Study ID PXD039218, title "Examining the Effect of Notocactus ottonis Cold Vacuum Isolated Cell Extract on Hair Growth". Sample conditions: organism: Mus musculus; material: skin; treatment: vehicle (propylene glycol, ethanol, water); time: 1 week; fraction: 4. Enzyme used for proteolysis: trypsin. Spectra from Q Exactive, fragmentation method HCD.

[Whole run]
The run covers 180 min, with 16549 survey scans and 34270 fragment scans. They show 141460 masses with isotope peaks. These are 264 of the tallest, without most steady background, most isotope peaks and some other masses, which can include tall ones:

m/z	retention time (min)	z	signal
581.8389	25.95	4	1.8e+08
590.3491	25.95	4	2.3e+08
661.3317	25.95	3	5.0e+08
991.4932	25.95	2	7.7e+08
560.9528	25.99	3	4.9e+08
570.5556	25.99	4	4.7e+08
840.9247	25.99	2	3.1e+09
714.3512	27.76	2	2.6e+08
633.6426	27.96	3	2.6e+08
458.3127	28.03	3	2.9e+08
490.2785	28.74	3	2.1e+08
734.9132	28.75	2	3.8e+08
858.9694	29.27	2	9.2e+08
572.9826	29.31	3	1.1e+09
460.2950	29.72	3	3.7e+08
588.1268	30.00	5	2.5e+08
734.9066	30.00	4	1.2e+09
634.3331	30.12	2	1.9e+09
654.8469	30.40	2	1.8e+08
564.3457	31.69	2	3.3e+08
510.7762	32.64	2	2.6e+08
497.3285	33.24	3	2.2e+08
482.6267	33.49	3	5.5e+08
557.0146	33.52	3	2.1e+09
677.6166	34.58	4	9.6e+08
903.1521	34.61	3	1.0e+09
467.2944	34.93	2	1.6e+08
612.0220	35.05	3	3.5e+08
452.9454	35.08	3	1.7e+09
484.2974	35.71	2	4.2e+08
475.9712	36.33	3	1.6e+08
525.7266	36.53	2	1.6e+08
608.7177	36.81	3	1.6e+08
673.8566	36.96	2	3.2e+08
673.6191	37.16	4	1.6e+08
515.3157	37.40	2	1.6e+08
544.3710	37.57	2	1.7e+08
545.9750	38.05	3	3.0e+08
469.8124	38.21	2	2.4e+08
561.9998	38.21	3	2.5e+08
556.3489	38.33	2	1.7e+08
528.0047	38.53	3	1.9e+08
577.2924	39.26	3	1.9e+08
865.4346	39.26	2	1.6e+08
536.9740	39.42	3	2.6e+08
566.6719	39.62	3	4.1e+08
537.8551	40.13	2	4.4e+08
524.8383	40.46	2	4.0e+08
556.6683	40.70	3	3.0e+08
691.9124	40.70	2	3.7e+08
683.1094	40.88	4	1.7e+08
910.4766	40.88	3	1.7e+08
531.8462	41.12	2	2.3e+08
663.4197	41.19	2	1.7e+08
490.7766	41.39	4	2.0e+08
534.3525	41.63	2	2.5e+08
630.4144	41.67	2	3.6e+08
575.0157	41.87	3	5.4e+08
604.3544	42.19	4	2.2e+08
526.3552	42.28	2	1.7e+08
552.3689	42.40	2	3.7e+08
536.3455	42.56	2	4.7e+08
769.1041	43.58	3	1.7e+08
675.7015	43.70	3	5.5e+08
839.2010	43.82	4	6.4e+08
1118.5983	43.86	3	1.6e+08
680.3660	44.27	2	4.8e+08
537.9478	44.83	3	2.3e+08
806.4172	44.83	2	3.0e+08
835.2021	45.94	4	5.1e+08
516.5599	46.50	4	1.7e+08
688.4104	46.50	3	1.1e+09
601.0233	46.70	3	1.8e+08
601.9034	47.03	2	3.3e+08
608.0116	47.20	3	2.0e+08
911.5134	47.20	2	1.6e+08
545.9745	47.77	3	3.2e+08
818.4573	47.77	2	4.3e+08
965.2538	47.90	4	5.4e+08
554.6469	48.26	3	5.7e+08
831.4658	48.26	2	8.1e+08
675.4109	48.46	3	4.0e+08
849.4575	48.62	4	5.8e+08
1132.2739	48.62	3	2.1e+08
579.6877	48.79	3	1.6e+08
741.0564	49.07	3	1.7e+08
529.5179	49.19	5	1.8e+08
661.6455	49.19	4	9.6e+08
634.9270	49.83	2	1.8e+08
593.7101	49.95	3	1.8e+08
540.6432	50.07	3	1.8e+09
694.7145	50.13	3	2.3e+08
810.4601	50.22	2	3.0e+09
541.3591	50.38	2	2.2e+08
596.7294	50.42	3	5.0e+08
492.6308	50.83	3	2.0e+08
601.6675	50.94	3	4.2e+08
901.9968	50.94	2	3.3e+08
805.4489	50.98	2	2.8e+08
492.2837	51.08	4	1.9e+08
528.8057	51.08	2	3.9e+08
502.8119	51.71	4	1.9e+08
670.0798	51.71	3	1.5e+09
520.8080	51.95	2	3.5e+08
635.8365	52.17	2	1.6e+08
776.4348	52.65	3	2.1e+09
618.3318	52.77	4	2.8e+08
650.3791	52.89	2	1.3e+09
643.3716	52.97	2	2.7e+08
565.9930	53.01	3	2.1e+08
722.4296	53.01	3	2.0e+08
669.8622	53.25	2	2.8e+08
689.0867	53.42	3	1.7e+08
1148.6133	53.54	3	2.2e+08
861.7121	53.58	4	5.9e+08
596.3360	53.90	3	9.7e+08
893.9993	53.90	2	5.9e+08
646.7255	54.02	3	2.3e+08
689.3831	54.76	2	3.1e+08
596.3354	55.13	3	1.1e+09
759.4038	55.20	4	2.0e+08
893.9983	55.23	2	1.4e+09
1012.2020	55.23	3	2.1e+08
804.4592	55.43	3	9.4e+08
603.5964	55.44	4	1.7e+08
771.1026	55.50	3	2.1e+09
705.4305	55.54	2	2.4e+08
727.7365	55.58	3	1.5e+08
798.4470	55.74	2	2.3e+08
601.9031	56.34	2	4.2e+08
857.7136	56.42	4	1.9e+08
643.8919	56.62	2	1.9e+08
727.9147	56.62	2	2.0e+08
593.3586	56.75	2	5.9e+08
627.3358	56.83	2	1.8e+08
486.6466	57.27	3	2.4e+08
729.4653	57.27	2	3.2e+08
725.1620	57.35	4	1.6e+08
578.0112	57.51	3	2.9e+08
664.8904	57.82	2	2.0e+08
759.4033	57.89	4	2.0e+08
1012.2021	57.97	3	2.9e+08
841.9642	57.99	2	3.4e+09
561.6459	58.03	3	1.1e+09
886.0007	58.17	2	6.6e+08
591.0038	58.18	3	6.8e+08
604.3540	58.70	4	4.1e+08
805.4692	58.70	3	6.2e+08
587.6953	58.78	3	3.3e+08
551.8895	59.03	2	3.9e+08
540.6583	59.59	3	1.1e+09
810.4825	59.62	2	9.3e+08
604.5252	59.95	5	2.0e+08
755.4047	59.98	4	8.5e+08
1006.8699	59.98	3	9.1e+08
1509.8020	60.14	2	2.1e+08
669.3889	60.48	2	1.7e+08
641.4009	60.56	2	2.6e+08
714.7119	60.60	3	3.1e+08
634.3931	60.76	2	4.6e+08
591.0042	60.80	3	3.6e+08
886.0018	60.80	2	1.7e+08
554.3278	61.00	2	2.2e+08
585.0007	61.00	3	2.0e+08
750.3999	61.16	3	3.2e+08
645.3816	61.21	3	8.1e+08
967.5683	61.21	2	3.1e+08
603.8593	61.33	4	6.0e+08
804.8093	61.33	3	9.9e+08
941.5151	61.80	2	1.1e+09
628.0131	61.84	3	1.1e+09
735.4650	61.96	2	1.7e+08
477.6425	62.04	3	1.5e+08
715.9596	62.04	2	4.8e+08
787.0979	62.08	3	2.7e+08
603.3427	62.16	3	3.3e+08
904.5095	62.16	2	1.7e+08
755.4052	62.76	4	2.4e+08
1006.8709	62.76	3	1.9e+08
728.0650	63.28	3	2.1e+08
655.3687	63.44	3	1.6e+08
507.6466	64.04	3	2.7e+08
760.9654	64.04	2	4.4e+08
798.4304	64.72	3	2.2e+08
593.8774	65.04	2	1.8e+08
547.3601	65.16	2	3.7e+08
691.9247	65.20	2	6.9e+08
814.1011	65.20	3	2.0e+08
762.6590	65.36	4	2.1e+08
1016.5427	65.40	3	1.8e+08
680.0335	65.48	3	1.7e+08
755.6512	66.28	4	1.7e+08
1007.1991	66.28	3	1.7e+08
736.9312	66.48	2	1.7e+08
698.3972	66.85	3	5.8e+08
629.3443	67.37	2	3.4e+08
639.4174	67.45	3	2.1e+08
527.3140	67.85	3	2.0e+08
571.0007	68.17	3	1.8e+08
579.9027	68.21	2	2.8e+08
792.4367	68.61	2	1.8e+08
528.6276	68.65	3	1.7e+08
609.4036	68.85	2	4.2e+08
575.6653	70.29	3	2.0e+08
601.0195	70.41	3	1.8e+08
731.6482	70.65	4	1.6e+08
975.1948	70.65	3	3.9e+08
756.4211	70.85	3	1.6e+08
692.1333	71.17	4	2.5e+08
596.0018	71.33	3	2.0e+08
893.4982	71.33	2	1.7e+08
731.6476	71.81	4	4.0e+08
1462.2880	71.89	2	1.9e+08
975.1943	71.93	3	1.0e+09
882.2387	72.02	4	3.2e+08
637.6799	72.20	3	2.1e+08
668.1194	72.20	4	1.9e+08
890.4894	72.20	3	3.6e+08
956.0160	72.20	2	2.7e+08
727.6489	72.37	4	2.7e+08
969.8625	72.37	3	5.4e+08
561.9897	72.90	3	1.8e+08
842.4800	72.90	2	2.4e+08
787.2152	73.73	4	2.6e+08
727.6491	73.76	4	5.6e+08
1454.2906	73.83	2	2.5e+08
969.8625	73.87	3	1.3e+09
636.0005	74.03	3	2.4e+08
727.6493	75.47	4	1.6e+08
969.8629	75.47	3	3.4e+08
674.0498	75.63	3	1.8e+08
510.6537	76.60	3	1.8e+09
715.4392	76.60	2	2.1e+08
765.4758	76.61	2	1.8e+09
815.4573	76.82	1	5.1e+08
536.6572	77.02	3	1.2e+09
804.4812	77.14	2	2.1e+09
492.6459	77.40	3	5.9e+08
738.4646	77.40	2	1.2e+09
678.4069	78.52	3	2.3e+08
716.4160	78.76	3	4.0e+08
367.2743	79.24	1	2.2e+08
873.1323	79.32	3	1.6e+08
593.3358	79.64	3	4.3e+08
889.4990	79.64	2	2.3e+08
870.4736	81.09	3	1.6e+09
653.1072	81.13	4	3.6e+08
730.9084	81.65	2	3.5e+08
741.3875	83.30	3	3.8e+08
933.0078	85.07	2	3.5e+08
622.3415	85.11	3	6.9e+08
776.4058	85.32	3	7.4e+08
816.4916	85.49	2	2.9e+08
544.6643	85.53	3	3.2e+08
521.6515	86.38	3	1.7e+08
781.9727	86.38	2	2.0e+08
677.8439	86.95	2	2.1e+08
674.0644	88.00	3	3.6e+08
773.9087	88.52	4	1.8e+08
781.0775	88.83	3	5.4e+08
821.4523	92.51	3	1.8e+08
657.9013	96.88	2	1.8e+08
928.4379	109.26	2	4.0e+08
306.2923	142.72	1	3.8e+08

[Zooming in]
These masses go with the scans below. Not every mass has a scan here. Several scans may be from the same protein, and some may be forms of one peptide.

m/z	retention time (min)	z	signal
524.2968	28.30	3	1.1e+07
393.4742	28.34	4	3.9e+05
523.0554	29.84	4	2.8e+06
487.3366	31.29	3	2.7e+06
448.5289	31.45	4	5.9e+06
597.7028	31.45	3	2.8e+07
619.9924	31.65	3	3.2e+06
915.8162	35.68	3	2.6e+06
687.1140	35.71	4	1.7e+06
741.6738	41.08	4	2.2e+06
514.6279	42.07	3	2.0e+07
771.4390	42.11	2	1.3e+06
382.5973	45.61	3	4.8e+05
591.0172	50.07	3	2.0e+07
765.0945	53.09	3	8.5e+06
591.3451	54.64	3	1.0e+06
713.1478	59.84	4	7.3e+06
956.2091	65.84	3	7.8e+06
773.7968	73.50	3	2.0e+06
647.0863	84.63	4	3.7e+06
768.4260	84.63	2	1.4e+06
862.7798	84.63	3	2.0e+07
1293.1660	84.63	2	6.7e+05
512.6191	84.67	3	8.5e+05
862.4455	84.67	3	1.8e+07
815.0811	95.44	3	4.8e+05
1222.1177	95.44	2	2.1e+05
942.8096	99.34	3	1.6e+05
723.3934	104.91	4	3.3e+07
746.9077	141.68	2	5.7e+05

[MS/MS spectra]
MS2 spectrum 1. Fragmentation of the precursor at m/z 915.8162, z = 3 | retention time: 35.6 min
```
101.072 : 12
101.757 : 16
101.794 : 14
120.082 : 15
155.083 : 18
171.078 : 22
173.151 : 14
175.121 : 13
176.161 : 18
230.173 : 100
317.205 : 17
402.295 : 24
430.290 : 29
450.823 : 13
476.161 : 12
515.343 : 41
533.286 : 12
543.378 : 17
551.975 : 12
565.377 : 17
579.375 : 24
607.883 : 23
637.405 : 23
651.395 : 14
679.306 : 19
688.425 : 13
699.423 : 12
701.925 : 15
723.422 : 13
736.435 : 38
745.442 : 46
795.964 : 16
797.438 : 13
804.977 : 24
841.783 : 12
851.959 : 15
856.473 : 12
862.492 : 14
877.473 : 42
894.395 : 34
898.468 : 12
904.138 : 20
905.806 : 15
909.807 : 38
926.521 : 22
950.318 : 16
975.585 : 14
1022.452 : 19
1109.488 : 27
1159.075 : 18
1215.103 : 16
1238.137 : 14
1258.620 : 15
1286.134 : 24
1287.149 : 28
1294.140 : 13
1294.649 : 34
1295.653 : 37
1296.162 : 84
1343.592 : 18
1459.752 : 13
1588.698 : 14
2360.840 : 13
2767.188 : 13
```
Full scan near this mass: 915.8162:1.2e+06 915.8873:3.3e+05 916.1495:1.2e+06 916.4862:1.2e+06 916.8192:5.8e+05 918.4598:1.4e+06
What each peak is: {"679.306": "y_6", "894.395": "y_8", "1022.452": "y_9", "1109.488": "y_10", "1343.592": "y_12", "1588.698": "y_15", "317.205": "b_1", "430.290": "b_2", "543.378": "b_3", "450.823": "b_4++", "515.343": "b_5++", "579.375": "b_6++", "607.883": "b_7++", "651.395": "b_8++", "701.925": "b_9++", "745.442": "b_10++", "862.492": "b_12++", "926.521": "b_13++", "736.435": "b_10-H2O++", "402.295": "a_2", "909.807": "prec-H2O+++", "101.072": "immonium Q", "120.082": "immonium F", "230.173": "whole tag"}
Likeliest peptide: [TMT6plex]-SILK[TMT6plex]EQGSTSFSQSQSQSSRD
Assignment confidence: very high
Protein: Keratin, type I cytoskeletal 16 (Krt16, Q9Z2K1, Mus musculus) (or a close relative)

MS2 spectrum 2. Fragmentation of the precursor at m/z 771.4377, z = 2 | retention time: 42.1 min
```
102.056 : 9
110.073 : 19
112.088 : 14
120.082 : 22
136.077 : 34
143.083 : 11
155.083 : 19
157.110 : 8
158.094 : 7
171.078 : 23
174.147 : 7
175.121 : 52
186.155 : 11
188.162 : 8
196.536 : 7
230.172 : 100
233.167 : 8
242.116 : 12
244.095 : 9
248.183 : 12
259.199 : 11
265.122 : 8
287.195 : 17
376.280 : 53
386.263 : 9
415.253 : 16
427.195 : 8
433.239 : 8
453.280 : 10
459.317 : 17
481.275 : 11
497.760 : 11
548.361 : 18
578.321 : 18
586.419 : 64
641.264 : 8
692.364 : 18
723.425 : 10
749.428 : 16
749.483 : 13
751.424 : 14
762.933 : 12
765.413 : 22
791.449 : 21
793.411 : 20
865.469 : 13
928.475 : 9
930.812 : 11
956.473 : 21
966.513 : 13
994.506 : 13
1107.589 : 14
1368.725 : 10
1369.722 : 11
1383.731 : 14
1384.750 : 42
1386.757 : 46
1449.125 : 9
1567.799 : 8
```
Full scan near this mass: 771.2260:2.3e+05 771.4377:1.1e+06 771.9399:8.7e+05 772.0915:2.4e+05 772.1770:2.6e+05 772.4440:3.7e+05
What each peak is: {"175.121": "y_1", "548.361": "y_4", "791.449": "y_6", "459.317": "b_2", "751.424": "b_4", "865.469": "b_5", "433.239": "b_5++", "994.506": "b_6", "497.760": "b_6++", "1107.589": "b_7", "157.110": "y_1-H2O", "158.094": "y_1-NH3", "723.425": "a_4", "966.513": "a_6", "102.056": "immonium E", "112.088": "immonium R-NH3", "120.082": "immonium F", "136.077": "immonium Y", "230.172": "whole tag"}
Likeliest peptide: TK[TMT6plex]YENELFLR
Assignment confidence: very high
Protein: Keratin, type I cytoskeletal 16 (Krt16, Q9Z2K1, Mus musculus) (or a close relative)

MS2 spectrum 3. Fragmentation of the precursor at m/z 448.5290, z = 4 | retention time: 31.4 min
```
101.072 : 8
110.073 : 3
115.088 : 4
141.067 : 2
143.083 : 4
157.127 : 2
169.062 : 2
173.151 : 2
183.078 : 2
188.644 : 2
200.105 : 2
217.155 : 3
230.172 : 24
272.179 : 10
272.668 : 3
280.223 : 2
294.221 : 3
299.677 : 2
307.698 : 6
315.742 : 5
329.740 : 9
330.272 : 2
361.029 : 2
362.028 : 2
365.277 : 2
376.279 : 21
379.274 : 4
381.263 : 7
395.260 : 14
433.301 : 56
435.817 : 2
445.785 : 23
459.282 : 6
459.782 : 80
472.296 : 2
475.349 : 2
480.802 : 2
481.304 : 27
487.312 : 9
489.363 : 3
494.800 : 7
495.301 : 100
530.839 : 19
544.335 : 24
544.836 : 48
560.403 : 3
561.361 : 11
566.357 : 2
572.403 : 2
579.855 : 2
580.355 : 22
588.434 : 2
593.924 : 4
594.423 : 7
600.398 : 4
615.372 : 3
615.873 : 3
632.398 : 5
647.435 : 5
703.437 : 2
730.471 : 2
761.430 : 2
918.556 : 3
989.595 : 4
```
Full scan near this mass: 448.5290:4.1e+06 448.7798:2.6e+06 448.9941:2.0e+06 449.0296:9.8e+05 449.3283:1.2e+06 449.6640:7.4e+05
What each peak is: {"376.279": "y_1", "188.644": "y_1++", "433.301": "y_2", "217.155": "y_2++", "561.361": "y_3", "632.398": "y_4", "703.437": "y_5", "294.221": "b_1++", "329.740": "b_2++", "395.260": "b_3++", "918.556": "b_4", "459.782": "b_4++", "989.595": "b_5", "495.301": "b_5++", "544.836": "b_6++", "580.355": "b_7++", "615.873": "b_8++", "544.335": "y_3-NH3", "272.668": "y_3-NH3++", "615.372": "y_4-NH3", "115.088": "int(AA-CO)", "143.083": "int(AA)", "200.105": "int(AQ)", "101.072": "immonium Q", "230.172": "whole tag"}
Likeliest peptide: [TMT6plex]-K[TMT6plex]AMEAVAAQGK[TMT6plex]
Assignment confidence: very high
Protein: Phosphoglycerate mutase 2 (Pgam2, O70250, Mus musculus) (or a close relative)

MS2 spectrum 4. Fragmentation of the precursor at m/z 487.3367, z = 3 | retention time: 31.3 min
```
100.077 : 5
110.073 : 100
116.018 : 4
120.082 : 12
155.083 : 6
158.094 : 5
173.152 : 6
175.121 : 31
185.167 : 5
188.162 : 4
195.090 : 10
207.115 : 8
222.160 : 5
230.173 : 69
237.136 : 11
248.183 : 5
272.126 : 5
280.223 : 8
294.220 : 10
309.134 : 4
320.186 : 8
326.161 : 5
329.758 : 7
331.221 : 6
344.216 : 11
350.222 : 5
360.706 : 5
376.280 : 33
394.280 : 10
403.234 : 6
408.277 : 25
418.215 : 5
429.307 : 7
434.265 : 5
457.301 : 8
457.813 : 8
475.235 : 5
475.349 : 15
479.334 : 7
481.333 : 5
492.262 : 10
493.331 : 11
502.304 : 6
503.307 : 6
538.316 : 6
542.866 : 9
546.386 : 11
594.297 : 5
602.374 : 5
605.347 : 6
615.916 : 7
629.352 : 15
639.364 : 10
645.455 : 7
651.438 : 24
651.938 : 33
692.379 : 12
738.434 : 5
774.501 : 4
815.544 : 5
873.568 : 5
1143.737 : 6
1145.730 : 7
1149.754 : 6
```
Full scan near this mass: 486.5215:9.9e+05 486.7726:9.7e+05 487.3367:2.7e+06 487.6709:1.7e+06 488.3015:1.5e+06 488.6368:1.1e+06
What each peak is: {"376.280": "y_1", "475.349": "y_2", "546.386": "y_3", "645.455": "y_4", "774.501": "y_5", "873.568": "y_6", "294.220": "b_1++", "815.544": "b_3", "408.277": "b_3++", "457.813": "b_4++", "493.331": "b_5++", "542.866": "b_6++", "481.333": "prec-H2O+++", "230.173": "whole tag"}
Likeliest peptide: [TMT6plex]-K[TMT6plex]VEVAVK[TMT6plex]
Assignment confidence: very high
Protein: Acetoacetyl-CoA synthetase (Aacs, Q9D2R0, Mus musculus)

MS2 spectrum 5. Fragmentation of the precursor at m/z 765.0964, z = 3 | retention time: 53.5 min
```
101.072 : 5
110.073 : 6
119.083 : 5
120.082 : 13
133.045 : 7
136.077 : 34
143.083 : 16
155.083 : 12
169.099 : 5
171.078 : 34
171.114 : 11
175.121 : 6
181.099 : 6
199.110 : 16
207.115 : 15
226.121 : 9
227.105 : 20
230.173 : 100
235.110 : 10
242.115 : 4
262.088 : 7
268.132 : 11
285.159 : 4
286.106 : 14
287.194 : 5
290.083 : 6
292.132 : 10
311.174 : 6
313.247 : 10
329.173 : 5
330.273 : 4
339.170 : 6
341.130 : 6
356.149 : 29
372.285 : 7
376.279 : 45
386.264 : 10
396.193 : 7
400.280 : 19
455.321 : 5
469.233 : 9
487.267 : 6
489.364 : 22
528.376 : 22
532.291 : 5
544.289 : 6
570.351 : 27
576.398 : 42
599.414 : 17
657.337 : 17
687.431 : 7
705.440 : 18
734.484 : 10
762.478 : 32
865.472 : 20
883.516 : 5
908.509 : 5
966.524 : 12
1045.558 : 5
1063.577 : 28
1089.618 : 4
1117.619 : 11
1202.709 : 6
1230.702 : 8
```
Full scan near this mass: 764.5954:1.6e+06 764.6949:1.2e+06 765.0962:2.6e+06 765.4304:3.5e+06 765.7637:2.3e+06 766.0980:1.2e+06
What each peak is: {"376.279": "y_1", "489.364": "y_2", "576.398": "y_3", "705.440": "y_4", "865.472": "y_5", "966.524": "y_6", "1063.577": "y_7", "532.291": "y_7++", "235.110": "b_2", "292.132": "b_3", "762.478": "b_5", "1117.619": "b_8", "1230.702": "b_9", "687.431": "y_4-H2O", "1045.558": "y_7-H2O", "207.115": "a_2", "734.484": "a_5", "1089.618": "a_8", "1202.709": "a_9", "356.149": "int(PEE)", "469.233": "int(PEEL)", "528.376": "int(GLK[TMT6plex])", "599.414": "int(AGLK[TMT6plex])", "133.045": "immonium C(cam)", "136.077": "immonium Y", "230.173": "whole tag"}
Likeliest peptide: YAGLK[TMT6plex]PEELPTC[Carbamidomethyl]ESLK[TMT6plex]
Assignment confidence: very high
Protein: Phosphoglycerate mutase 2 (Pgam2, O70250, Mus musculus)

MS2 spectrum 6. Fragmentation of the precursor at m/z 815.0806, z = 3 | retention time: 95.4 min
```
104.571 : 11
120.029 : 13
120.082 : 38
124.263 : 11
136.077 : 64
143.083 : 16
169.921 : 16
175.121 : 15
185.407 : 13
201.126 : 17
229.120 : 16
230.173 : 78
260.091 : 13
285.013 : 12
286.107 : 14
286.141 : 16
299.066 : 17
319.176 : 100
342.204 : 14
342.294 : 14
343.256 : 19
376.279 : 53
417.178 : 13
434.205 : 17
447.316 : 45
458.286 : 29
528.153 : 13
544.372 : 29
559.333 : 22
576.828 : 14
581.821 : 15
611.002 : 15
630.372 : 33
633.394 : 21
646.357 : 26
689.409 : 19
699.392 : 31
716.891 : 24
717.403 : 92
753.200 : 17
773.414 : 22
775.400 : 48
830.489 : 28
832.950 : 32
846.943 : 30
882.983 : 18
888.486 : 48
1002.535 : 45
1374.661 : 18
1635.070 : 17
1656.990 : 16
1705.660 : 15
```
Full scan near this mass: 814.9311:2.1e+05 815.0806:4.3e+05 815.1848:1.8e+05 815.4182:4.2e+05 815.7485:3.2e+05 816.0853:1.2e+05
What each peak is: {"175.121": "y_1", "319.176": "y_3", "434.205": "y_4", "646.357": "y_6", "775.400": "y_7", "888.486": "y_8", "343.256": "b_1", "458.286": "b_2", "559.333": "b_3", "630.372": "b_4", "717.403": "b_5", "830.489": "b_6", "1002.535": "b_8", "417.178": "y_4-NH3", "699.392": "b_5-H2O", "1374.661": "b_12-H2O", "689.409": "a_5", "201.126": "int(SL)", "229.120": "int(EV)", "260.091": "int(GDS)", "286.141": "int(LGD)", "342.204": "int(IEV)", "136.077": "immonium Y", "230.173": "whole tag"}
Likeliest peptide: [TMT6plex]-IDTASLGDSTDSYIEVLDGSR
Assignment confidence: very high
Protein: Transcription elongation factor SPT6 (Supt6h, Q62383, Mus musculus)

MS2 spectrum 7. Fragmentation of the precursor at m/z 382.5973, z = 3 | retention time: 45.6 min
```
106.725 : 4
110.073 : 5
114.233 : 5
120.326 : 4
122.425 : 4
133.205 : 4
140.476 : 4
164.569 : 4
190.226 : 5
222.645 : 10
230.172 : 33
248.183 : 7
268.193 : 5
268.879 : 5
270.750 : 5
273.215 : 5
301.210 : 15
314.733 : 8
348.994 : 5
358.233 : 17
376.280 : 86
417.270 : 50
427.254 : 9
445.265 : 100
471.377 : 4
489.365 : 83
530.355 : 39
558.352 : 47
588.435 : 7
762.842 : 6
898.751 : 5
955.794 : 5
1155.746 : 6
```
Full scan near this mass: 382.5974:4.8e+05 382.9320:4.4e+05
What each peak is: {"376.280": "y_1", "489.365": "y_2", "588.435": "y_3", "301.210": "b_1", "358.233": "b_2", "445.265": "b_3", "558.352": "b_4", "427.254": "b_3-H2O", "273.215": "a_1", "417.270": "a_3", "530.355": "a_4", "230.172": "whole tag"}
Likeliest peptide: [TMT6plex]-AGSIVLK[TMT6plex]
Assignment confidence: very high
Protein: Actin-related protein 2/3 complex subunit 5 (Arpc5, Q9CPW4, Mus musculus)

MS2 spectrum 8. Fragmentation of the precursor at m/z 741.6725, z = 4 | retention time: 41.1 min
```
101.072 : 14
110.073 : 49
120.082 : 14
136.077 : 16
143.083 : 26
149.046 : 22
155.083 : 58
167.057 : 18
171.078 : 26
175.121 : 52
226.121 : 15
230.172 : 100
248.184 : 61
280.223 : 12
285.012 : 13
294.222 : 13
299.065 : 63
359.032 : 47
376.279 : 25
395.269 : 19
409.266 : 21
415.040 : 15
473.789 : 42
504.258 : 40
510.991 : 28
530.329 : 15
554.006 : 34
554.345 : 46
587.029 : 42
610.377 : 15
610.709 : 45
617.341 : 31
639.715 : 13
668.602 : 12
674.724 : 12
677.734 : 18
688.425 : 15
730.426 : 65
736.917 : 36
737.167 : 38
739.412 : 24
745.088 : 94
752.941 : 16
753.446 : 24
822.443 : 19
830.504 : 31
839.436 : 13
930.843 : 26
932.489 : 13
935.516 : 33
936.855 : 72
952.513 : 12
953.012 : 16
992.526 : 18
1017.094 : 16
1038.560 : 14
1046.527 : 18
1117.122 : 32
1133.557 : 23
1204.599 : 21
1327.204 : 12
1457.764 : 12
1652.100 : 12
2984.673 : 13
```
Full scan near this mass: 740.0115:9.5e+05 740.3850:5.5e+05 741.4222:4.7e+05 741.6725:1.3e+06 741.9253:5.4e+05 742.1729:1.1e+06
What each peak is: {"175.121": "y_1", "504.258": "y_4", "617.341": "y_5", "730.426": "y_6", "932.489": "y_8", "1046.527": "y_9", "1133.557": "y_10", "1204.599": "y_11", "952.513": "y_15++", "294.222": "b_1++", "409.266": "b_3++", "473.789": "b_4++", "530.329": "b_5++", "510.991": "b_7+++", "830.504": "b_8++", "554.006": "b_8+++", "587.029": "b_9+++", "610.709": "b_10+++", "639.715": "b_11+++", "677.734": "b_12+++", "1117.122": "b_14++", "745.088": "b_14+++", "736.917": "prec-H2O++++", "737.167": "prec-NH3++++", "101.072": "immonium Q", "230.172": "whole tag", "554.345": "b_8+++ isotope", "953.012": "y_15++ isotope"}
Likeliest peptide: [TMT6plex]-K[TMT6plex]TEELNK[TMT6plex]EVASNSDLIQSNR picked at isotope +1
Assignment confidence: very high
Protein: Keratin, type I cytoskeletal 16 (Krt16, Q9Z2K1, Mus musculus) (or a close relative)

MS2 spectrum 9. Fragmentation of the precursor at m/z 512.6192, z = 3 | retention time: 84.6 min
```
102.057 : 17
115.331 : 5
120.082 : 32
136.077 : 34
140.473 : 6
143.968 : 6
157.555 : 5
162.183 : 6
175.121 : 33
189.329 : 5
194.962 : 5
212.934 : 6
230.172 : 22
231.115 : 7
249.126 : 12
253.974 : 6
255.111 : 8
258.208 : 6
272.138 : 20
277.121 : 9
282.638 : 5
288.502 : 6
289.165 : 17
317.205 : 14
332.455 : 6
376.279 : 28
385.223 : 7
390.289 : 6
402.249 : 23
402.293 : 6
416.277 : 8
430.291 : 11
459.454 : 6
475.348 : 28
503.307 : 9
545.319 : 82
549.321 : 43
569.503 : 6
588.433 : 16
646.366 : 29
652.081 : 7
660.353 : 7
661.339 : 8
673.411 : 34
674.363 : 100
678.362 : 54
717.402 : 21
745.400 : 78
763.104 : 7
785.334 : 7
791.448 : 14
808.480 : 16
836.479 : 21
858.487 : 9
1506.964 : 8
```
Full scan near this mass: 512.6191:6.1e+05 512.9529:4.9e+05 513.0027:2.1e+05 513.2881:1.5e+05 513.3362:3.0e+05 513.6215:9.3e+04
What each peak is: {"175.121": "y_1", "289.165": "y_2", "402.249": "y_3", "549.321": "y_4", "678.362": "y_5", "791.448": "y_6", "317.205": "b_1", "430.291": "b_2", "545.319": "b_3", "674.363": "b_4", "745.400": "b_5", "858.487": "b_6", "272.138": "y_2-NH3", "385.223": "y_3-NH3", "660.353": "y_5-H2O", "661.339": "y_5-NH3", "402.293": "a_2", "646.366": "a_4", "717.402": "a_5", "249.126": "int(EF-CO)", "277.121": "int(EF)", "102.057": "immonium E", "120.082": "immonium F", "230.172": "whole tag"}
Likeliest peptide: [TMT6plex]-SLDEAIEFINR
Assignment confidence: very high
Protein: Aldehyde dehydrogenase family 3 member B2 (Aldh3b2, E9Q3E1, Mus musculus)

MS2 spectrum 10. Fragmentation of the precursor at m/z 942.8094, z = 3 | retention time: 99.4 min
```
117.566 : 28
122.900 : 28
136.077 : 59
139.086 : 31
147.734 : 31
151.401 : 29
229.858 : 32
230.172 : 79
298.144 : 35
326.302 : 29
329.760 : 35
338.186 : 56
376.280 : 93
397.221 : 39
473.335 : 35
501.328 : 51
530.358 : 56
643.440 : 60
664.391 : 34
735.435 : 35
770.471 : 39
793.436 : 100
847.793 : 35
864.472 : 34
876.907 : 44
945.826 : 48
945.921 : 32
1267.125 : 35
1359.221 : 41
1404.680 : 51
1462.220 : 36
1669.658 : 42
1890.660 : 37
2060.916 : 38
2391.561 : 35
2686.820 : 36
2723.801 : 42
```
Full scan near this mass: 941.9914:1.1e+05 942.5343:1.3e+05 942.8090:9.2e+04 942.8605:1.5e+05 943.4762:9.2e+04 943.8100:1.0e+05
What each peak is: {"338.186": "y_2", "1404.680": "y_11", "501.328": "b_3", "664.391": "b_4", "793.436": "b_5", "864.472": "b_6", "473.335": "a_3", "136.077": "immonium Y", "230.172": "whole tag"}
Likeliest peptide: [TMT6plex]-SALYEAQEAVMPEIQEQINDYR
Assignment confidence: high
Protein: Rho guanine nucleotide exchange factor 11 (Arhgef11, Q68FM7, Mus musculus)

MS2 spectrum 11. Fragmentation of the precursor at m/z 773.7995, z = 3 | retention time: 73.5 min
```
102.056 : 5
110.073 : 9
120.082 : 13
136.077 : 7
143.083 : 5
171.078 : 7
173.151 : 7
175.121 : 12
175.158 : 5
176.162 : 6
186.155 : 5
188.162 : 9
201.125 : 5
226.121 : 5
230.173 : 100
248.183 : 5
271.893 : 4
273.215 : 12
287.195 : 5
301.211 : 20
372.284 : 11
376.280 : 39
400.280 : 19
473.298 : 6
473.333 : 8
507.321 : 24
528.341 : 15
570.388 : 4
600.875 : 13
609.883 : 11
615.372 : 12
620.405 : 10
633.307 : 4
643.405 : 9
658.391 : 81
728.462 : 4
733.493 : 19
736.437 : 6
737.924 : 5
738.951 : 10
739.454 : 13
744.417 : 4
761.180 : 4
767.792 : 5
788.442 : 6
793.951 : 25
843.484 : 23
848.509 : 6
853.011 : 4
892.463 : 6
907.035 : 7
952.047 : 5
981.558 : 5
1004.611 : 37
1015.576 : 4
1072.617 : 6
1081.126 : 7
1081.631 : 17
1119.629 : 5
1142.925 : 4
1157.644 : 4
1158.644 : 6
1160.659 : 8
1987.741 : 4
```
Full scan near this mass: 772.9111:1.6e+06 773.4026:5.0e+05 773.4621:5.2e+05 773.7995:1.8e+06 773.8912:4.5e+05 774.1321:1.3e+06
What each peak is: {"376.280": "y_1", "507.321": "y_2", "620.405": "y_3", "733.493": "y_4", "1004.611": "y_7", "1119.629": "y_8", "738.951": "y_9++", "853.011": "y_11++", "301.211": "b_1", "400.280": "b_2", "528.341": "b_3", "615.372": "b_4", "728.462": "b_5", "843.484": "b_6", "600.875": "b_7++", "658.391": "b_8++", "736.437": "b_10++", "793.951": "b_11++", "907.035": "b_13++", "952.047": "y_13-NH3++", "273.215": "a_1", "372.284": "a_2", "767.792": "prec-H2O+++", "201.125": "int(SL)", "473.298": "int(DK[TMT6plex])", "230.173": "whole tag", "739.454": "y_9++ isotope"}
Likeliest peptide: [TMT6plex]-AVQSLDK[TMT6plex]N[Deamidated]GVDLLMK[TMT6plex]
Assignment confidence: very high
Protein: Actin-related protein 2/3 complex subunit 5 (Arpc5, Q9CPW4, Mus musculus)

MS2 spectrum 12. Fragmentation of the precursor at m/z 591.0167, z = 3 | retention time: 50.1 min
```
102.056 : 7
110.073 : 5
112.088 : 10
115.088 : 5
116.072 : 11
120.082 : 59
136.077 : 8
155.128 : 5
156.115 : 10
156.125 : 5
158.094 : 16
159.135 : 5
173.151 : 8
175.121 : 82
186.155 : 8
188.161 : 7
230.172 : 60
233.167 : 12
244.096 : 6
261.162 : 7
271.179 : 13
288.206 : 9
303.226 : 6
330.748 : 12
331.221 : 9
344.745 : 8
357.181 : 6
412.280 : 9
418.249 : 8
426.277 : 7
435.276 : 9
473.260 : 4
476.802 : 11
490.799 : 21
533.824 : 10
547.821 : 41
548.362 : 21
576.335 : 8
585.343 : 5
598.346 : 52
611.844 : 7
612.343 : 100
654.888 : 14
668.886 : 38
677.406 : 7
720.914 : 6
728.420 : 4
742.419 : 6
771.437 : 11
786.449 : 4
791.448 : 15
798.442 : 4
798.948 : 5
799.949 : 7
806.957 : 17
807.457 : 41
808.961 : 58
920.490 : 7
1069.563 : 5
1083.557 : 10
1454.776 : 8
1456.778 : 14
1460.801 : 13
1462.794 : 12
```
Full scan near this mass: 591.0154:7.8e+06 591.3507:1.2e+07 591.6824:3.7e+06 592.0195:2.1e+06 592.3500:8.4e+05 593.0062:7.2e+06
Against scan 2, the neutral mass is about 229.17 Da heavier. Shared peaks include that scan's y_1, y_4 and y_6. Shifted by that mass, divided by the ion's charge: scan 2's b_5++ to 547.821, b_6++ to 612.343.
What each peak is: {"175.121": "y_1", "288.206": "y_2", "435.276": "y_3", "548.362": "y_4", "677.406": "y_5", "791.448": "y_6", "920.490": "y_7", "1083.557": "y_8", "720.914": "y_9++", "331.221": "b_1", "344.745": "b_2++", "426.277": "b_3++", "490.799": "b_4++", "547.821": "b_5++", "612.343": "b_6++", "668.886": "b_7++", "742.419": "b_8++", "158.094": "y_1-NH3", "271.179": "y_2-NH3", "418.249": "y_3-NH3", "303.226": "a_1", "585.343": "prec-NH3+++", "233.167": "int(LF-CO)", "244.096": "int(EN)", "261.162": "int(LF)", "357.181": "int(NEL)", "102.056": "immonium E", "112.088": "immonium R-NH3", "120.082": "immonium F", "136.077": "immonium Y", "230.172": "whole tag"}
Likeliest peptide: [TMT6plex]-TK[TMT6plex]YENELFLR
Assignment confidence: very high
Protein: Keratin, type I cytoskeletal 16 (Krt16, Q9Z2K1, Mus musculus) (or a close relative)

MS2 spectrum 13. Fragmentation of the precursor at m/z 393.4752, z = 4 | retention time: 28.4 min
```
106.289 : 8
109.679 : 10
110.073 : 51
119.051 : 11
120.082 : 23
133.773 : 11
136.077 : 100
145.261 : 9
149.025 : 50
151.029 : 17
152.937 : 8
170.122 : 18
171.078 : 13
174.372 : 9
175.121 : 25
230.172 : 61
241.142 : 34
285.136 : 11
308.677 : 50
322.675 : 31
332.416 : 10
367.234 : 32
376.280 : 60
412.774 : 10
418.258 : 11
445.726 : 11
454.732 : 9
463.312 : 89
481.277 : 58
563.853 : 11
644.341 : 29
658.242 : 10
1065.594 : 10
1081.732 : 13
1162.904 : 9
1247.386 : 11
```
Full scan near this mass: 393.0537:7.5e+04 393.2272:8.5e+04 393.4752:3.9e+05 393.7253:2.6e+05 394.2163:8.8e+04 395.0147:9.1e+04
What each peak is: {"376.280": "y_1", "463.312": "y_2", "367.234": "b_1", "481.277": "b_2", "241.142": "b_2++", "644.341": "b_3", "322.675": "b_3++", "454.732": "b_5++", "445.726": "b_5-H2O++", "110.073": "immonium H", "136.077": "immonium Y", "230.172": "whole tag"}
Likeliest peptide: [TMT6plex]-HNYYTSISK[TMT6plex]
Assignment confidence: very high
Protein: Phosphoglycerate mutase 2 (Pgam2, O70250, Mus musculus)

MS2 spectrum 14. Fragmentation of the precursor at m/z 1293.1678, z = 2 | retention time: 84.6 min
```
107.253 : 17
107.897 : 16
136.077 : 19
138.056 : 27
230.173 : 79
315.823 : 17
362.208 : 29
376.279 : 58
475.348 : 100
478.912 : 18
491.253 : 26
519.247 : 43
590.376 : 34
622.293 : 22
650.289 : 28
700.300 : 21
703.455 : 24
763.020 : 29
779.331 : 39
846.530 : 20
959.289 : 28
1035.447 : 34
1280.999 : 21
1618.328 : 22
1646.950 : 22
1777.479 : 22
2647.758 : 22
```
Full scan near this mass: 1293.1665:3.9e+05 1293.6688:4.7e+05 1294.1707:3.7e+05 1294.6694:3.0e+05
What each peak is: {"376.279": "y_1", "475.348": "y_2", "590.376": "y_3", "703.455": "y_4", "519.247": "b_2", "650.289": "b_3", "779.331": "b_4", "1035.447": "b_6", "362.208": "a_1", "491.253": "a_2", "622.293": "a_3", "136.077": "immonium Y", "230.173": "whole tag"}
Likeliest peptide: [TMT6plex]-C[Carbamidomethyl]EMEQQSQEYNILLDVK[TMT6plex]
Assignment confidence: very high
Protein: Keratin, type I cytoskeletal 16 (Krt16, Q9Z2K1, Mus musculus) (or a close relative)

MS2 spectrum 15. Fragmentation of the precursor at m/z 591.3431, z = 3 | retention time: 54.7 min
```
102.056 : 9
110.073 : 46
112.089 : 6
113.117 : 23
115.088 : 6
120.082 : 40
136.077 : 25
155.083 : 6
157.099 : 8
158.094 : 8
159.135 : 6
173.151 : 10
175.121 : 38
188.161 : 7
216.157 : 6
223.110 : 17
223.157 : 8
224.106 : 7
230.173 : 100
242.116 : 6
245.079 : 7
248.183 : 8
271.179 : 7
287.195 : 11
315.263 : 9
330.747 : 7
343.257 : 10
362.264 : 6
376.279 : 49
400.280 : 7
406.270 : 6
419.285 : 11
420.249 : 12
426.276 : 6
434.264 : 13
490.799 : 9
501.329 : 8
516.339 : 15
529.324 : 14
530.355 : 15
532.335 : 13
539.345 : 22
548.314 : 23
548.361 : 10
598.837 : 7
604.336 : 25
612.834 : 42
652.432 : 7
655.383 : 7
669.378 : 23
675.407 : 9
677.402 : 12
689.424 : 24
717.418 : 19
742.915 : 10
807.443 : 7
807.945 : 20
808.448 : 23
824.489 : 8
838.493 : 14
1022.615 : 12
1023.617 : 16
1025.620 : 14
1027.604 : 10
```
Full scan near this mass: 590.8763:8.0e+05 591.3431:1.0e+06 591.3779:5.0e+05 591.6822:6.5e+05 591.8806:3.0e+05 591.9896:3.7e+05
Against scan 12, this peptide measures about 0.98 Da heavier. Shared peaks include that scan's b_3++, b_4++, y_1, y_4 and y_5. Moved by the same mass, divided by the ion's charge: that scan's b_5++ to 548.314, b_6++ to 612.834, b_7++ to 669.378, b_8++ to 742.915.
What each peak is: {"175.121": "y_1", "548.361": "y_4", "677.402": "y_5", "426.276": "b_3++", "490.799": "b_4++", "548.314": "b_5++", "612.834": "b_6++", "669.378": "b_7++", "742.915": "b_8++", "158.094": "y_1-NH3", "271.179": "y_2-NH3", "102.056": "immonium E", "112.089": "immonium R-NH3", "120.082": "immonium F", "136.077": "immonium Y", "230.173": "whole tag"}
Likeliest peptide: [TMT6plex]-TK[TMT6plex]YEN[Deamidated]ELFLR
Assignment confidence: very high
Protein: Keratin, type I cytoskeletal 16 (Krt16, Q9Z2K1, Mus musculus) (or a close relative)

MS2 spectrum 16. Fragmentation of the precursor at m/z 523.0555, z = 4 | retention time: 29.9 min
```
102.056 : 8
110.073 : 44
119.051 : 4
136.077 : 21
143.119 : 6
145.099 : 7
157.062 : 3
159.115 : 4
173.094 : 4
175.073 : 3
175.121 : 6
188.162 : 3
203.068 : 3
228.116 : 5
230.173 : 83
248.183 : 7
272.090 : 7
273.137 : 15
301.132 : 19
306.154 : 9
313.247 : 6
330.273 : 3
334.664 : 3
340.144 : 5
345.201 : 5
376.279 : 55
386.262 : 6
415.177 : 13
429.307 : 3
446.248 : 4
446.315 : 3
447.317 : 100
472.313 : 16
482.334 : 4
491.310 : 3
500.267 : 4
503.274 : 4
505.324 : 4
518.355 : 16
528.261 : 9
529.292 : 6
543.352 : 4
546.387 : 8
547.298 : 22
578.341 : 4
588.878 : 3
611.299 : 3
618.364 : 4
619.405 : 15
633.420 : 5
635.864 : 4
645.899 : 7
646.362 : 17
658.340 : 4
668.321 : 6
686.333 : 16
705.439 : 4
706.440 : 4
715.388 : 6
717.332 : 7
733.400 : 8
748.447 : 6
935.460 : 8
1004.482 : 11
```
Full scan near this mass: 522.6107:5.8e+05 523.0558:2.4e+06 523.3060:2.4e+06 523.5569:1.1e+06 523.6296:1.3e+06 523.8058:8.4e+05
What each peak is: {"376.279": "y_1", "447.317": "y_2", "518.355": "y_3", "619.405": "y_4", "748.447": "y_5", "588.878": "y_7++", "645.899": "y_8++", "301.132": "b_2", "415.177": "b_4", "528.261": "b_5", "686.333": "b_7", "635.864": "b_10++", "429.307": "y_2-H2O", "340.144": "b_3-H2O", "611.299": "b_6-H2O", "306.154": "b_6-H2O++", "668.321": "b_7-H2O", "334.664": "b_7-H2O++", "273.137": "a_2", "500.267": "a_5", "658.340": "a_7", "145.099": "int(TA-CO)", "173.094": "int(TA)", "472.313": "int(NK[TMT6plex])", "543.352": "int(NK[TMT6plex]A)", "102.056": "immonium E", "110.073": "immonium H", "136.077": "immonium Y", "230.173": "whole tag"}
Likeliest peptide: HYGGLTGLNK[TMT6plex]AETAAK[TMT6plex]
Assignment confidence: very high
Protein: Phosphoglycerate mutase 2 (Pgam2, O70250, Mus musculus) (or a close relative)

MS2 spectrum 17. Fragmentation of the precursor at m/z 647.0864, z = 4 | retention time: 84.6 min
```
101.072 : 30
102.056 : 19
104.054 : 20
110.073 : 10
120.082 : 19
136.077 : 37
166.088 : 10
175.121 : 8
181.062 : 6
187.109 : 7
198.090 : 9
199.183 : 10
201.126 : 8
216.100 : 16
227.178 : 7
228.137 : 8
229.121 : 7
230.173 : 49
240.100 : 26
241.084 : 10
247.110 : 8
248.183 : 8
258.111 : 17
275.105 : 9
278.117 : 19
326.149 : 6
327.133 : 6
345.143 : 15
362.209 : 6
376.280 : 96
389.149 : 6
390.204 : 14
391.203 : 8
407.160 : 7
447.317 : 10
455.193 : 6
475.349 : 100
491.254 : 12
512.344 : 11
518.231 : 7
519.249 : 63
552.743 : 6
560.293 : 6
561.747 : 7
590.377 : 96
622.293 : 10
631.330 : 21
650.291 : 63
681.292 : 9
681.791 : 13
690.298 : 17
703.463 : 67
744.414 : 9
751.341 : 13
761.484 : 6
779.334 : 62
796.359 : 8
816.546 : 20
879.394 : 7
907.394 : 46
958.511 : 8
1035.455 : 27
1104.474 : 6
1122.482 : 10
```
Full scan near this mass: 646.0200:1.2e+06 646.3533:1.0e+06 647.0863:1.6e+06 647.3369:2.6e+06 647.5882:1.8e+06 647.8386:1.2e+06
The same neutral mass as scan 14, in a different charge state and at about the same time. The peaks in common include scan 14's b_2, b_3, b_4, b_6, y_1, y_2, y_3 and y_4.
What each peak is: {"376.280": "y_1", "475.349": "y_2", "590.377": "y_3", "703.463": "y_4", "816.546": "y_5", "390.204": "b_1", "519.249": "b_2", "650.291": "b_3", "779.334": "b_4", "907.394": "b_5", "1035.455": "b_6", "1122.482": "b_7", "1104.474": "b_7-H2O", "362.209": "a_1", "491.254": "a_2", "622.293": "a_3", "751.341": "a_4", "879.394": "a_5", "198.090": "int(QS-H2O)", "199.183": "int(IL-CO)", "201.126": "int(LD-CO)", "216.100": "int(QS)", "227.178": "int(IL)", "228.137": "int(NI)", "229.121": "int(LD)", "240.100": "int(EQ-H2O)", "258.111": "int(EQ)", "278.117": "int(YN)", "327.133": "int(SQE-H2O)", "345.143": "int(SQE)", "389.149": "int(EYN-H2O)", "391.203": "int(YNI)", "407.160": "int(EYN)", "101.072": "immonium Q", "102.056": "immonium E", "104.054": "immonium M", "136.077": "immonium Y", "230.173": "whole tag"}
Likeliest peptide: [TMT6plex]-C[Carbamidomethyl]EMEQQSQEYNILLDVK[TMT6plex]
Assignment confidence: very high
Protein: Keratin, type I cytoskeletal 16 (Krt16, Q9Z2K1, Mus musculus) (or a close relative)

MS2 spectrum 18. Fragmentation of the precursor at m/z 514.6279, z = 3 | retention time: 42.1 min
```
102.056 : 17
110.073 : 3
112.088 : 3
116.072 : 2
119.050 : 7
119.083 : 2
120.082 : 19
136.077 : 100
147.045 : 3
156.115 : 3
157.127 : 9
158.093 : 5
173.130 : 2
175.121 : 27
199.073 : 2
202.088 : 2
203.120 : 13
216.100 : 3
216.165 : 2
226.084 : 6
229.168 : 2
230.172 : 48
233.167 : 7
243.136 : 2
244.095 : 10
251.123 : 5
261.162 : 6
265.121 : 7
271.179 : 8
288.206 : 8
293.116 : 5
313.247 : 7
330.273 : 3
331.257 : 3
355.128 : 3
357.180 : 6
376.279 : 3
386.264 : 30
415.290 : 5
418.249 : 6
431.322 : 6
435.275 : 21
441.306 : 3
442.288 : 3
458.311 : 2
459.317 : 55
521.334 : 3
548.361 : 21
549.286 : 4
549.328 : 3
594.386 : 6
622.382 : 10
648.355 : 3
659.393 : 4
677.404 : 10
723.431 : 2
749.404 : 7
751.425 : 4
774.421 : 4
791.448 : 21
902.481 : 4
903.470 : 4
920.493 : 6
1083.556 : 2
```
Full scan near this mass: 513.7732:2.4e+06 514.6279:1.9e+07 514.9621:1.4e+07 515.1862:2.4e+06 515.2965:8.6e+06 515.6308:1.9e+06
Same neutral mass as scan 2, at another charge and at about the same time. Shared peaks include that scan's b_2, b_4, y_1, y_4 and y_6.
What each peak is: {"175.121": "y_1", "288.206": "y_2", "435.275": "y_3", "548.361": "y_4", "677.404": "y_5", "791.448": "y_6", "920.493": "y_7", "1083.556": "y_8", "459.317": "b_2", "622.382": "b_3", "751.425": "b_4", "158.093": "y_1-NH3", "271.179": "y_2-NH3", "418.249": "y_3-NH3", "659.393": "y_5-H2O", "774.421": "y_6-NH3", "902.481": "y_7-H2O", "903.470": "y_7-NH3", "441.306": "b_2-H2O", "442.288": "b_2-NH3", "431.322": "a_2", "594.386": "a_3", "723.431": "a_4", "216.100": "int(EN-CO)", "226.084": "int(EN-H2O)", "233.167": "int(LF-CO)", "243.136": "int(EL)", "244.095": "int(EN)", "261.162": "int(LF)", "265.121": "int(YE-CO)", "293.116": "int(YE)", "357.180": "int(NEL)", "521.334": "int(K[TMT6plex]Y)", "102.056": "immonium E", "112.088": "immonium R-NH3", "120.082": "immonium F", "136.077": "immonium Y", "230.172": "whole tag"}
Likeliest peptide: TK[TMT6plex]YENELFLR
Assignment confidence: very high
Protein: Keratin, type I cytoskeletal 16 (Krt16, Q9Z2K1, Mus musculus) (or a close relative)

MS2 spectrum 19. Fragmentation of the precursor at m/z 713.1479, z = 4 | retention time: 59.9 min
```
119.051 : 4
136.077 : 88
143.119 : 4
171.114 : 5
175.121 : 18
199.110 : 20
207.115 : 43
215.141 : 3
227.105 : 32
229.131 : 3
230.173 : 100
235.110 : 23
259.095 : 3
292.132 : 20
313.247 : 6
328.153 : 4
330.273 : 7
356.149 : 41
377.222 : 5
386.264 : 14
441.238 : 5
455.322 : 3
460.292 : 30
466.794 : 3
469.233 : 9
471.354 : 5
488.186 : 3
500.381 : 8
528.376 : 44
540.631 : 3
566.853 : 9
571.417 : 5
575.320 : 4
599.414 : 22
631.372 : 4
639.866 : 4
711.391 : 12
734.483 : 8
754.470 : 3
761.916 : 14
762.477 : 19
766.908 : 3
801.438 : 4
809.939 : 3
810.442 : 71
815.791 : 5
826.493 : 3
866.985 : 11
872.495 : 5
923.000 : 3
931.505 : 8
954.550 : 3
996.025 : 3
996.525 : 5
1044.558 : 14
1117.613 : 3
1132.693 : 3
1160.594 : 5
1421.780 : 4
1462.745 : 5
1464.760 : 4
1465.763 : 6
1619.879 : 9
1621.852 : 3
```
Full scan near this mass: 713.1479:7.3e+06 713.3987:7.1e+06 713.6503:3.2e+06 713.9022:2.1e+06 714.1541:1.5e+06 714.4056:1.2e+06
Against scan 5, the neutral mass is about 556.30 Da heavier. Shared peaks include scan 5's b_2, b_3, b_5 and b_8. Shifted by that mass, divided by the ion's charge: scan 5's y_3 to 1132.693 (y_8 here), y_5 to 1421.780 (y_10 here), y_7 to 1619.879 (y_12 here), y_7++ to 810.442 (y_12++ here).
What each peak is: {"175.121": "y_1", "460.292": "y_4", "575.320": "y_5", "466.794": "y_6++", "1132.693": "y_8", "566.853": "y_8++", "631.372": "y_9++", "1421.780": "y_10", "711.391": "y_10++", "761.916": "y_11++", "1619.879": "y_12", "810.442": "y_12++", "540.631": "y_12+++", "866.985": "y_13++", "931.505": "y_14++", "996.025": "y_15++", "1044.558": "y_16++", "815.791": "y_17+++", "872.495": "y_19+++", "235.110": "b_2", "292.132": "b_3", "762.477": "b_5", "1117.613": "b_8", "229.131": "y_2-NH3", "801.438": "y_12-H2O++", "923.000": "y_14-NH3++", "207.115": "a_2", "734.483": "a_5", "143.119": "int(GL-CO)", "171.114": "int(GL)", "199.110": "int(PT)", "215.141": "int(TI)", "227.105": "int(PE)", "259.095": "int(EE)", "356.149": "int(PEE)", "441.238": "int(ELPT)", "455.322": "int(K[TMT6plex]P)", "469.233": "int(PEEL)", "471.354": "int(LK[TMT6plex])", "488.186": "int(PTC[Carbamidomethyl]E)", "528.376": "int(GLK[TMT6plex])", "599.414": "int(AGLK[TMT6plex])", "136.077": "immonium Y", "230.173": "whole tag", "996.525": "y_15++ isotope"}
Likeliest peptide: YAGLK[TMT6plex]PEELPTC[Carbamidomethyl]ESLK[TMT6plex]DTIAR
Assignment confidence: very high
Protein: Phosphoglycerate mutase 2 (Pgam2, O70250, Mus musculus)

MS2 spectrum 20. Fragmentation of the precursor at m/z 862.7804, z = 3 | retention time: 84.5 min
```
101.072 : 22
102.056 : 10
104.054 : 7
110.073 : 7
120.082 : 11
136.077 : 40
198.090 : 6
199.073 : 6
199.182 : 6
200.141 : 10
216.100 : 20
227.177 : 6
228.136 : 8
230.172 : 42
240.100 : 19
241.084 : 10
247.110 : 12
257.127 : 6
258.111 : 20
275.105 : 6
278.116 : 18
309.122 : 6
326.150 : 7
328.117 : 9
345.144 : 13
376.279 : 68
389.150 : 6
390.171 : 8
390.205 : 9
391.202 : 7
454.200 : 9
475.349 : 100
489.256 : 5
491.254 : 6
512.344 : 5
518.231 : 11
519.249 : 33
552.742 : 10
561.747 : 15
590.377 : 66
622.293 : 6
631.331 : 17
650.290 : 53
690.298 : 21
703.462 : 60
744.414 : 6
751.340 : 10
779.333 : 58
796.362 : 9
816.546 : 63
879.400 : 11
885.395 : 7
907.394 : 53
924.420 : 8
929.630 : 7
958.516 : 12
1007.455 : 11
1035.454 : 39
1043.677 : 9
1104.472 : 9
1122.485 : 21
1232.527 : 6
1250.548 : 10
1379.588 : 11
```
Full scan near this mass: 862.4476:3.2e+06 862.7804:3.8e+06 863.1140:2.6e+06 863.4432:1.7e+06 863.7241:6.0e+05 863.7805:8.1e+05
What each peak is: {"376.279": "y_1", "475.349": "y_2", "590.377": "y_3", "703.462": "y_4", "816.546": "y_5", "929.630": "y_6", "1043.677": "y_7", "390.205": "b_1", "519.249": "b_2", "650.290": "b_3", "779.333": "b_4", "907.394": "b_5", "1035.454": "b_6", "1122.485": "b_7", "1250.548": "b_8", "1379.588": "b_9", "1104.472": "b_7-H2O", "1232.527": "b_8-H2O", "491.254": "a_2", "622.293": "a_3", "751.340": "a_4", "879.400": "a_5", "1007.455": "a_6", "198.090": "int(QS-H2O)", "199.182": "int(IL-CO)", "200.141": "int(NI-CO)", "216.100": "int(QS)", "227.177": "int(IL)", "228.136": "int(NI)", "240.100": "int(EQ-H2O)", "257.127": "int(QQ)", "258.111": "int(EQ)", "278.116": "int(YN)", "345.144": "int(SQE)", "389.150": "int(MEQ)", "391.202": "int(YNI)", "101.072": "immonium Q", "102.056": "immonium E", "104.054": "immonium M", "136.077": "immonium Y", "230.172": "whole tag"}
Likeliest peptide: [TMT6plex]-C[Carbamidomethyl]EMEQQSQEYNILLDVK[TMT6plex] picked at isotope +1
Assignment confidence: very high
Protein: Keratin, type I cytoskeletal 16 (Krt16, Q9Z2K1, Mus musculus) (or a close relative)

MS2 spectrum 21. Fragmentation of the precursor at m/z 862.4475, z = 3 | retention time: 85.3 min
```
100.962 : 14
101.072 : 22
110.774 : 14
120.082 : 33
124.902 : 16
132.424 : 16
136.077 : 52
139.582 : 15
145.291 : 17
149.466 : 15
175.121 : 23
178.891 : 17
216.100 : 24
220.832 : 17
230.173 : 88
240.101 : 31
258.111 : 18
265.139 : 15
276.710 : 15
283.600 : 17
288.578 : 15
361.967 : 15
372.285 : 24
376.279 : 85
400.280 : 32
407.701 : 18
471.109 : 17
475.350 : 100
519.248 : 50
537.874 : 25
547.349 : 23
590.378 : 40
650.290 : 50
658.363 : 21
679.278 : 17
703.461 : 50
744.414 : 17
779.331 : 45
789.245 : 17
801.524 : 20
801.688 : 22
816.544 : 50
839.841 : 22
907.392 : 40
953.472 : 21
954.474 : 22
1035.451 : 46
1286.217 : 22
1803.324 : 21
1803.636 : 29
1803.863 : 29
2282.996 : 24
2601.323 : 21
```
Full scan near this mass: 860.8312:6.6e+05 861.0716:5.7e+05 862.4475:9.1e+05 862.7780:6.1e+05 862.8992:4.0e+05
The same neutral mass as scan 14, in a different charge state. Recurring here: scan 14's b_2, b_3, b_4, b_6, y_1, y_2, y_3 and y_4.
What each peak is: {"376.279": "y_1", "475.350": "y_2", "590.378": "y_3", "703.461": "y_4", "816.544": "y_5", "519.248": "b_2", "650.290": "b_3", "779.331": "b_4", "907.392": "b_5", "1035.451": "b_6", "101.072": "immonium Q", "136.077": "immonium Y", "230.173": "whole tag"}
Likeliest peptide: [TMT6plex]-C[Carbamidomethyl]EMEQQSQEYNILLDVK[TMT6plex]
Assignment confidence: very high
Protein: Keratin, type I cytoskeletal 16 (Krt16, Q9Z2K1, Mus musculus) (or a close relative)

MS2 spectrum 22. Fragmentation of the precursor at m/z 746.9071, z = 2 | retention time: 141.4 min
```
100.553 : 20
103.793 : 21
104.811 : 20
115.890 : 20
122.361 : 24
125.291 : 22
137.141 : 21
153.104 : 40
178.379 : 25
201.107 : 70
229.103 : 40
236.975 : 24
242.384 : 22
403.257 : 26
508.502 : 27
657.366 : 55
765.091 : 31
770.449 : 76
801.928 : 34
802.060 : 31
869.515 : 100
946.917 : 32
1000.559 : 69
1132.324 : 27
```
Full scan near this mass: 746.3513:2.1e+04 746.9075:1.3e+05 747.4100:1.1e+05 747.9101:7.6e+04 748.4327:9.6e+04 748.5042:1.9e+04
What each peak is: {"657.366": "b_4", "770.449": "b_5", "869.515": "b_6", "1000.559": "b_7"}
Likeliest peptide: [TMT6plex]-GPLC[Carbamidomethyl]LVMVPMF
Assignment confidence: high
Protein: Lacrein (Gm1553, Q66VB7, Mus musculus)

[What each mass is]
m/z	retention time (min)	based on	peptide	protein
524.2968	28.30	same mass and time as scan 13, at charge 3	[TMT6plex]-HNYYTSISK[TMT6plex]	Pgam2
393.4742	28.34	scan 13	[TMT6plex]-HNYYTSISK[TMT6plex]	Pgam2
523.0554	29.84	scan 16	HYGGLTGLNK[TMT6plex]AETAAK[TMT6plex]	Pgam2 (or a close relative)
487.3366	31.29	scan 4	[TMT6plex]-K[TMT6plex]VEVAVK[TMT6plex]	Aacs
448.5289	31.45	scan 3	[TMT6plex]-K[TMT6plex]AMEAVAAQGK[TMT6plex]	Pgam2 (or a close relative)
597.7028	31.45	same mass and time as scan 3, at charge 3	[TMT6plex]-K[TMT6plex]AMEAVAAQGK[TMT6plex]	Pgam2 (or a close relative)
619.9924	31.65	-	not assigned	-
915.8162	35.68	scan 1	[TMT6plex]-SILK[TMT6plex]EQGSTSFSQSQSQSSRD	Krt16 (or a close relative)
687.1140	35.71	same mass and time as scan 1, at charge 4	[TMT6plex]-SILK[TMT6plex]EQGSTSFSQSQSQSSRD	Krt16 (or a close relative)
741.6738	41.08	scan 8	[TMT6plex]-K[TMT6plex]TEELNK[TMT6plex]EVASNSDLIQSNR picked at isotope +1	Krt16 (or a close relative)
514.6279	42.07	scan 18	TK[TMT6plex]YENELFLR	Krt16 (or a close relative)
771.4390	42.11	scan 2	TK[TMT6plex]YENELFLR	Krt16 (or a close relative)
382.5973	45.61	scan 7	[TMT6plex]-AGSIVLK[TMT6plex]	Arpc5
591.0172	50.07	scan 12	[TMT6plex]-TK[TMT6plex]YENELFLR	Krt16 (or a close relative)
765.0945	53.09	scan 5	YAGLK[TMT6plex]PEELPTC[Carbamidomethyl]ESLK[TMT6plex]	Pgam2
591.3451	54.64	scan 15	[TMT6plex]-TK[TMT6plex]YEN[Deamidated]ELFLR	Krt16 (or a close relative)
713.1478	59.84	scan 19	YAGLK[TMT6plex]PEELPTC[Carbamidomethyl]ESLK[TMT6plex]DTIAR	Pgam2
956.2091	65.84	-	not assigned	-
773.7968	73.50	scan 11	[TMT6plex]-AVQSLDK[TMT6plex]N[Deamidated]GVDLLMK[TMT6plex]	Arpc5
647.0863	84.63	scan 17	[TMT6plex]-C[Carbamidomethyl]EMEQQSQEYNILLDVK[TMT6plex]	Krt16 (or a close relative)
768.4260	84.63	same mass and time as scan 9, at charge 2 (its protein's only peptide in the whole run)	[TMT6plex]-SLDEAIEFINR	Aldh3b2 (rests on one peptide)
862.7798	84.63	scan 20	[TMT6plex]-C[Carbamidomethyl]EMEQQSQEYNILLDVK[TMT6plex] picked at isotope +1	Krt16 (or a close relative)
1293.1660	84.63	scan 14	[TMT6plex]-C[Carbamidomethyl]EMEQQSQEYNILLDVK[TMT6plex]	Krt16 (or a close relative)
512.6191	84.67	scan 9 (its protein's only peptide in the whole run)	[TMT6plex]-SLDEAIEFINR	Aldh3b2 (rests on one peptide)
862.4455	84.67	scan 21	[TMT6plex]-C[Carbamidomethyl]EMEQQSQEYNILLDVK[TMT6plex]	Krt16 (or a close relative)
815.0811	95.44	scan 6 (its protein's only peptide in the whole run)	[TMT6plex]-IDTASLGDSTDSYIEVLDGSR	Supt6h (rests on one peptide)
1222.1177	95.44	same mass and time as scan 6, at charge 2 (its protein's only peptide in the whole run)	[TMT6plex]-IDTASLGDSTDSYIEVLDGSR	Supt6h (rests on one peptide)
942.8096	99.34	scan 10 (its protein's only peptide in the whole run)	[TMT6plex]-SALYEAQEAVMPEIQEQINDYR	Arhgef11 (rests on one peptide)
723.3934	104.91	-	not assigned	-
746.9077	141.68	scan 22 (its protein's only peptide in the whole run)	[TMT6plex]-GPLC[Carbamidomethyl]LVMVPMF	Lacrein (Q66VB7) (rests on one peptide)

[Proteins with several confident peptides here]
- Scans 1, 2, 8, 12, 14, 15, 17, 18, 20 and 21: 4 peptides of Keratin, type I cytoskeletal 16 (Krt16, Q9Z2K1, Mus musculus). These scans cover residues 200-209, 307-326, 387-403 and 449-469 of its 469 residues.
- Scans 3, 5, 13, 16 and 19: 5 peptides of Phosphoglycerate mutase 2 (Pgam2, O70250, Mus musculus). These scans cover residues 91-106, 130-138, 142-162 and 241-251 of its 253 residues. 2 of the peptides could also come from a close relative.
- Scans 7 and 11: 2 peptides of Actin-related protein 2/3 complex subunit 5 (Arpc5, Q9CPW4, Mus musculus). These scans cover residues 75-81 and 94-108 of its 151 residues.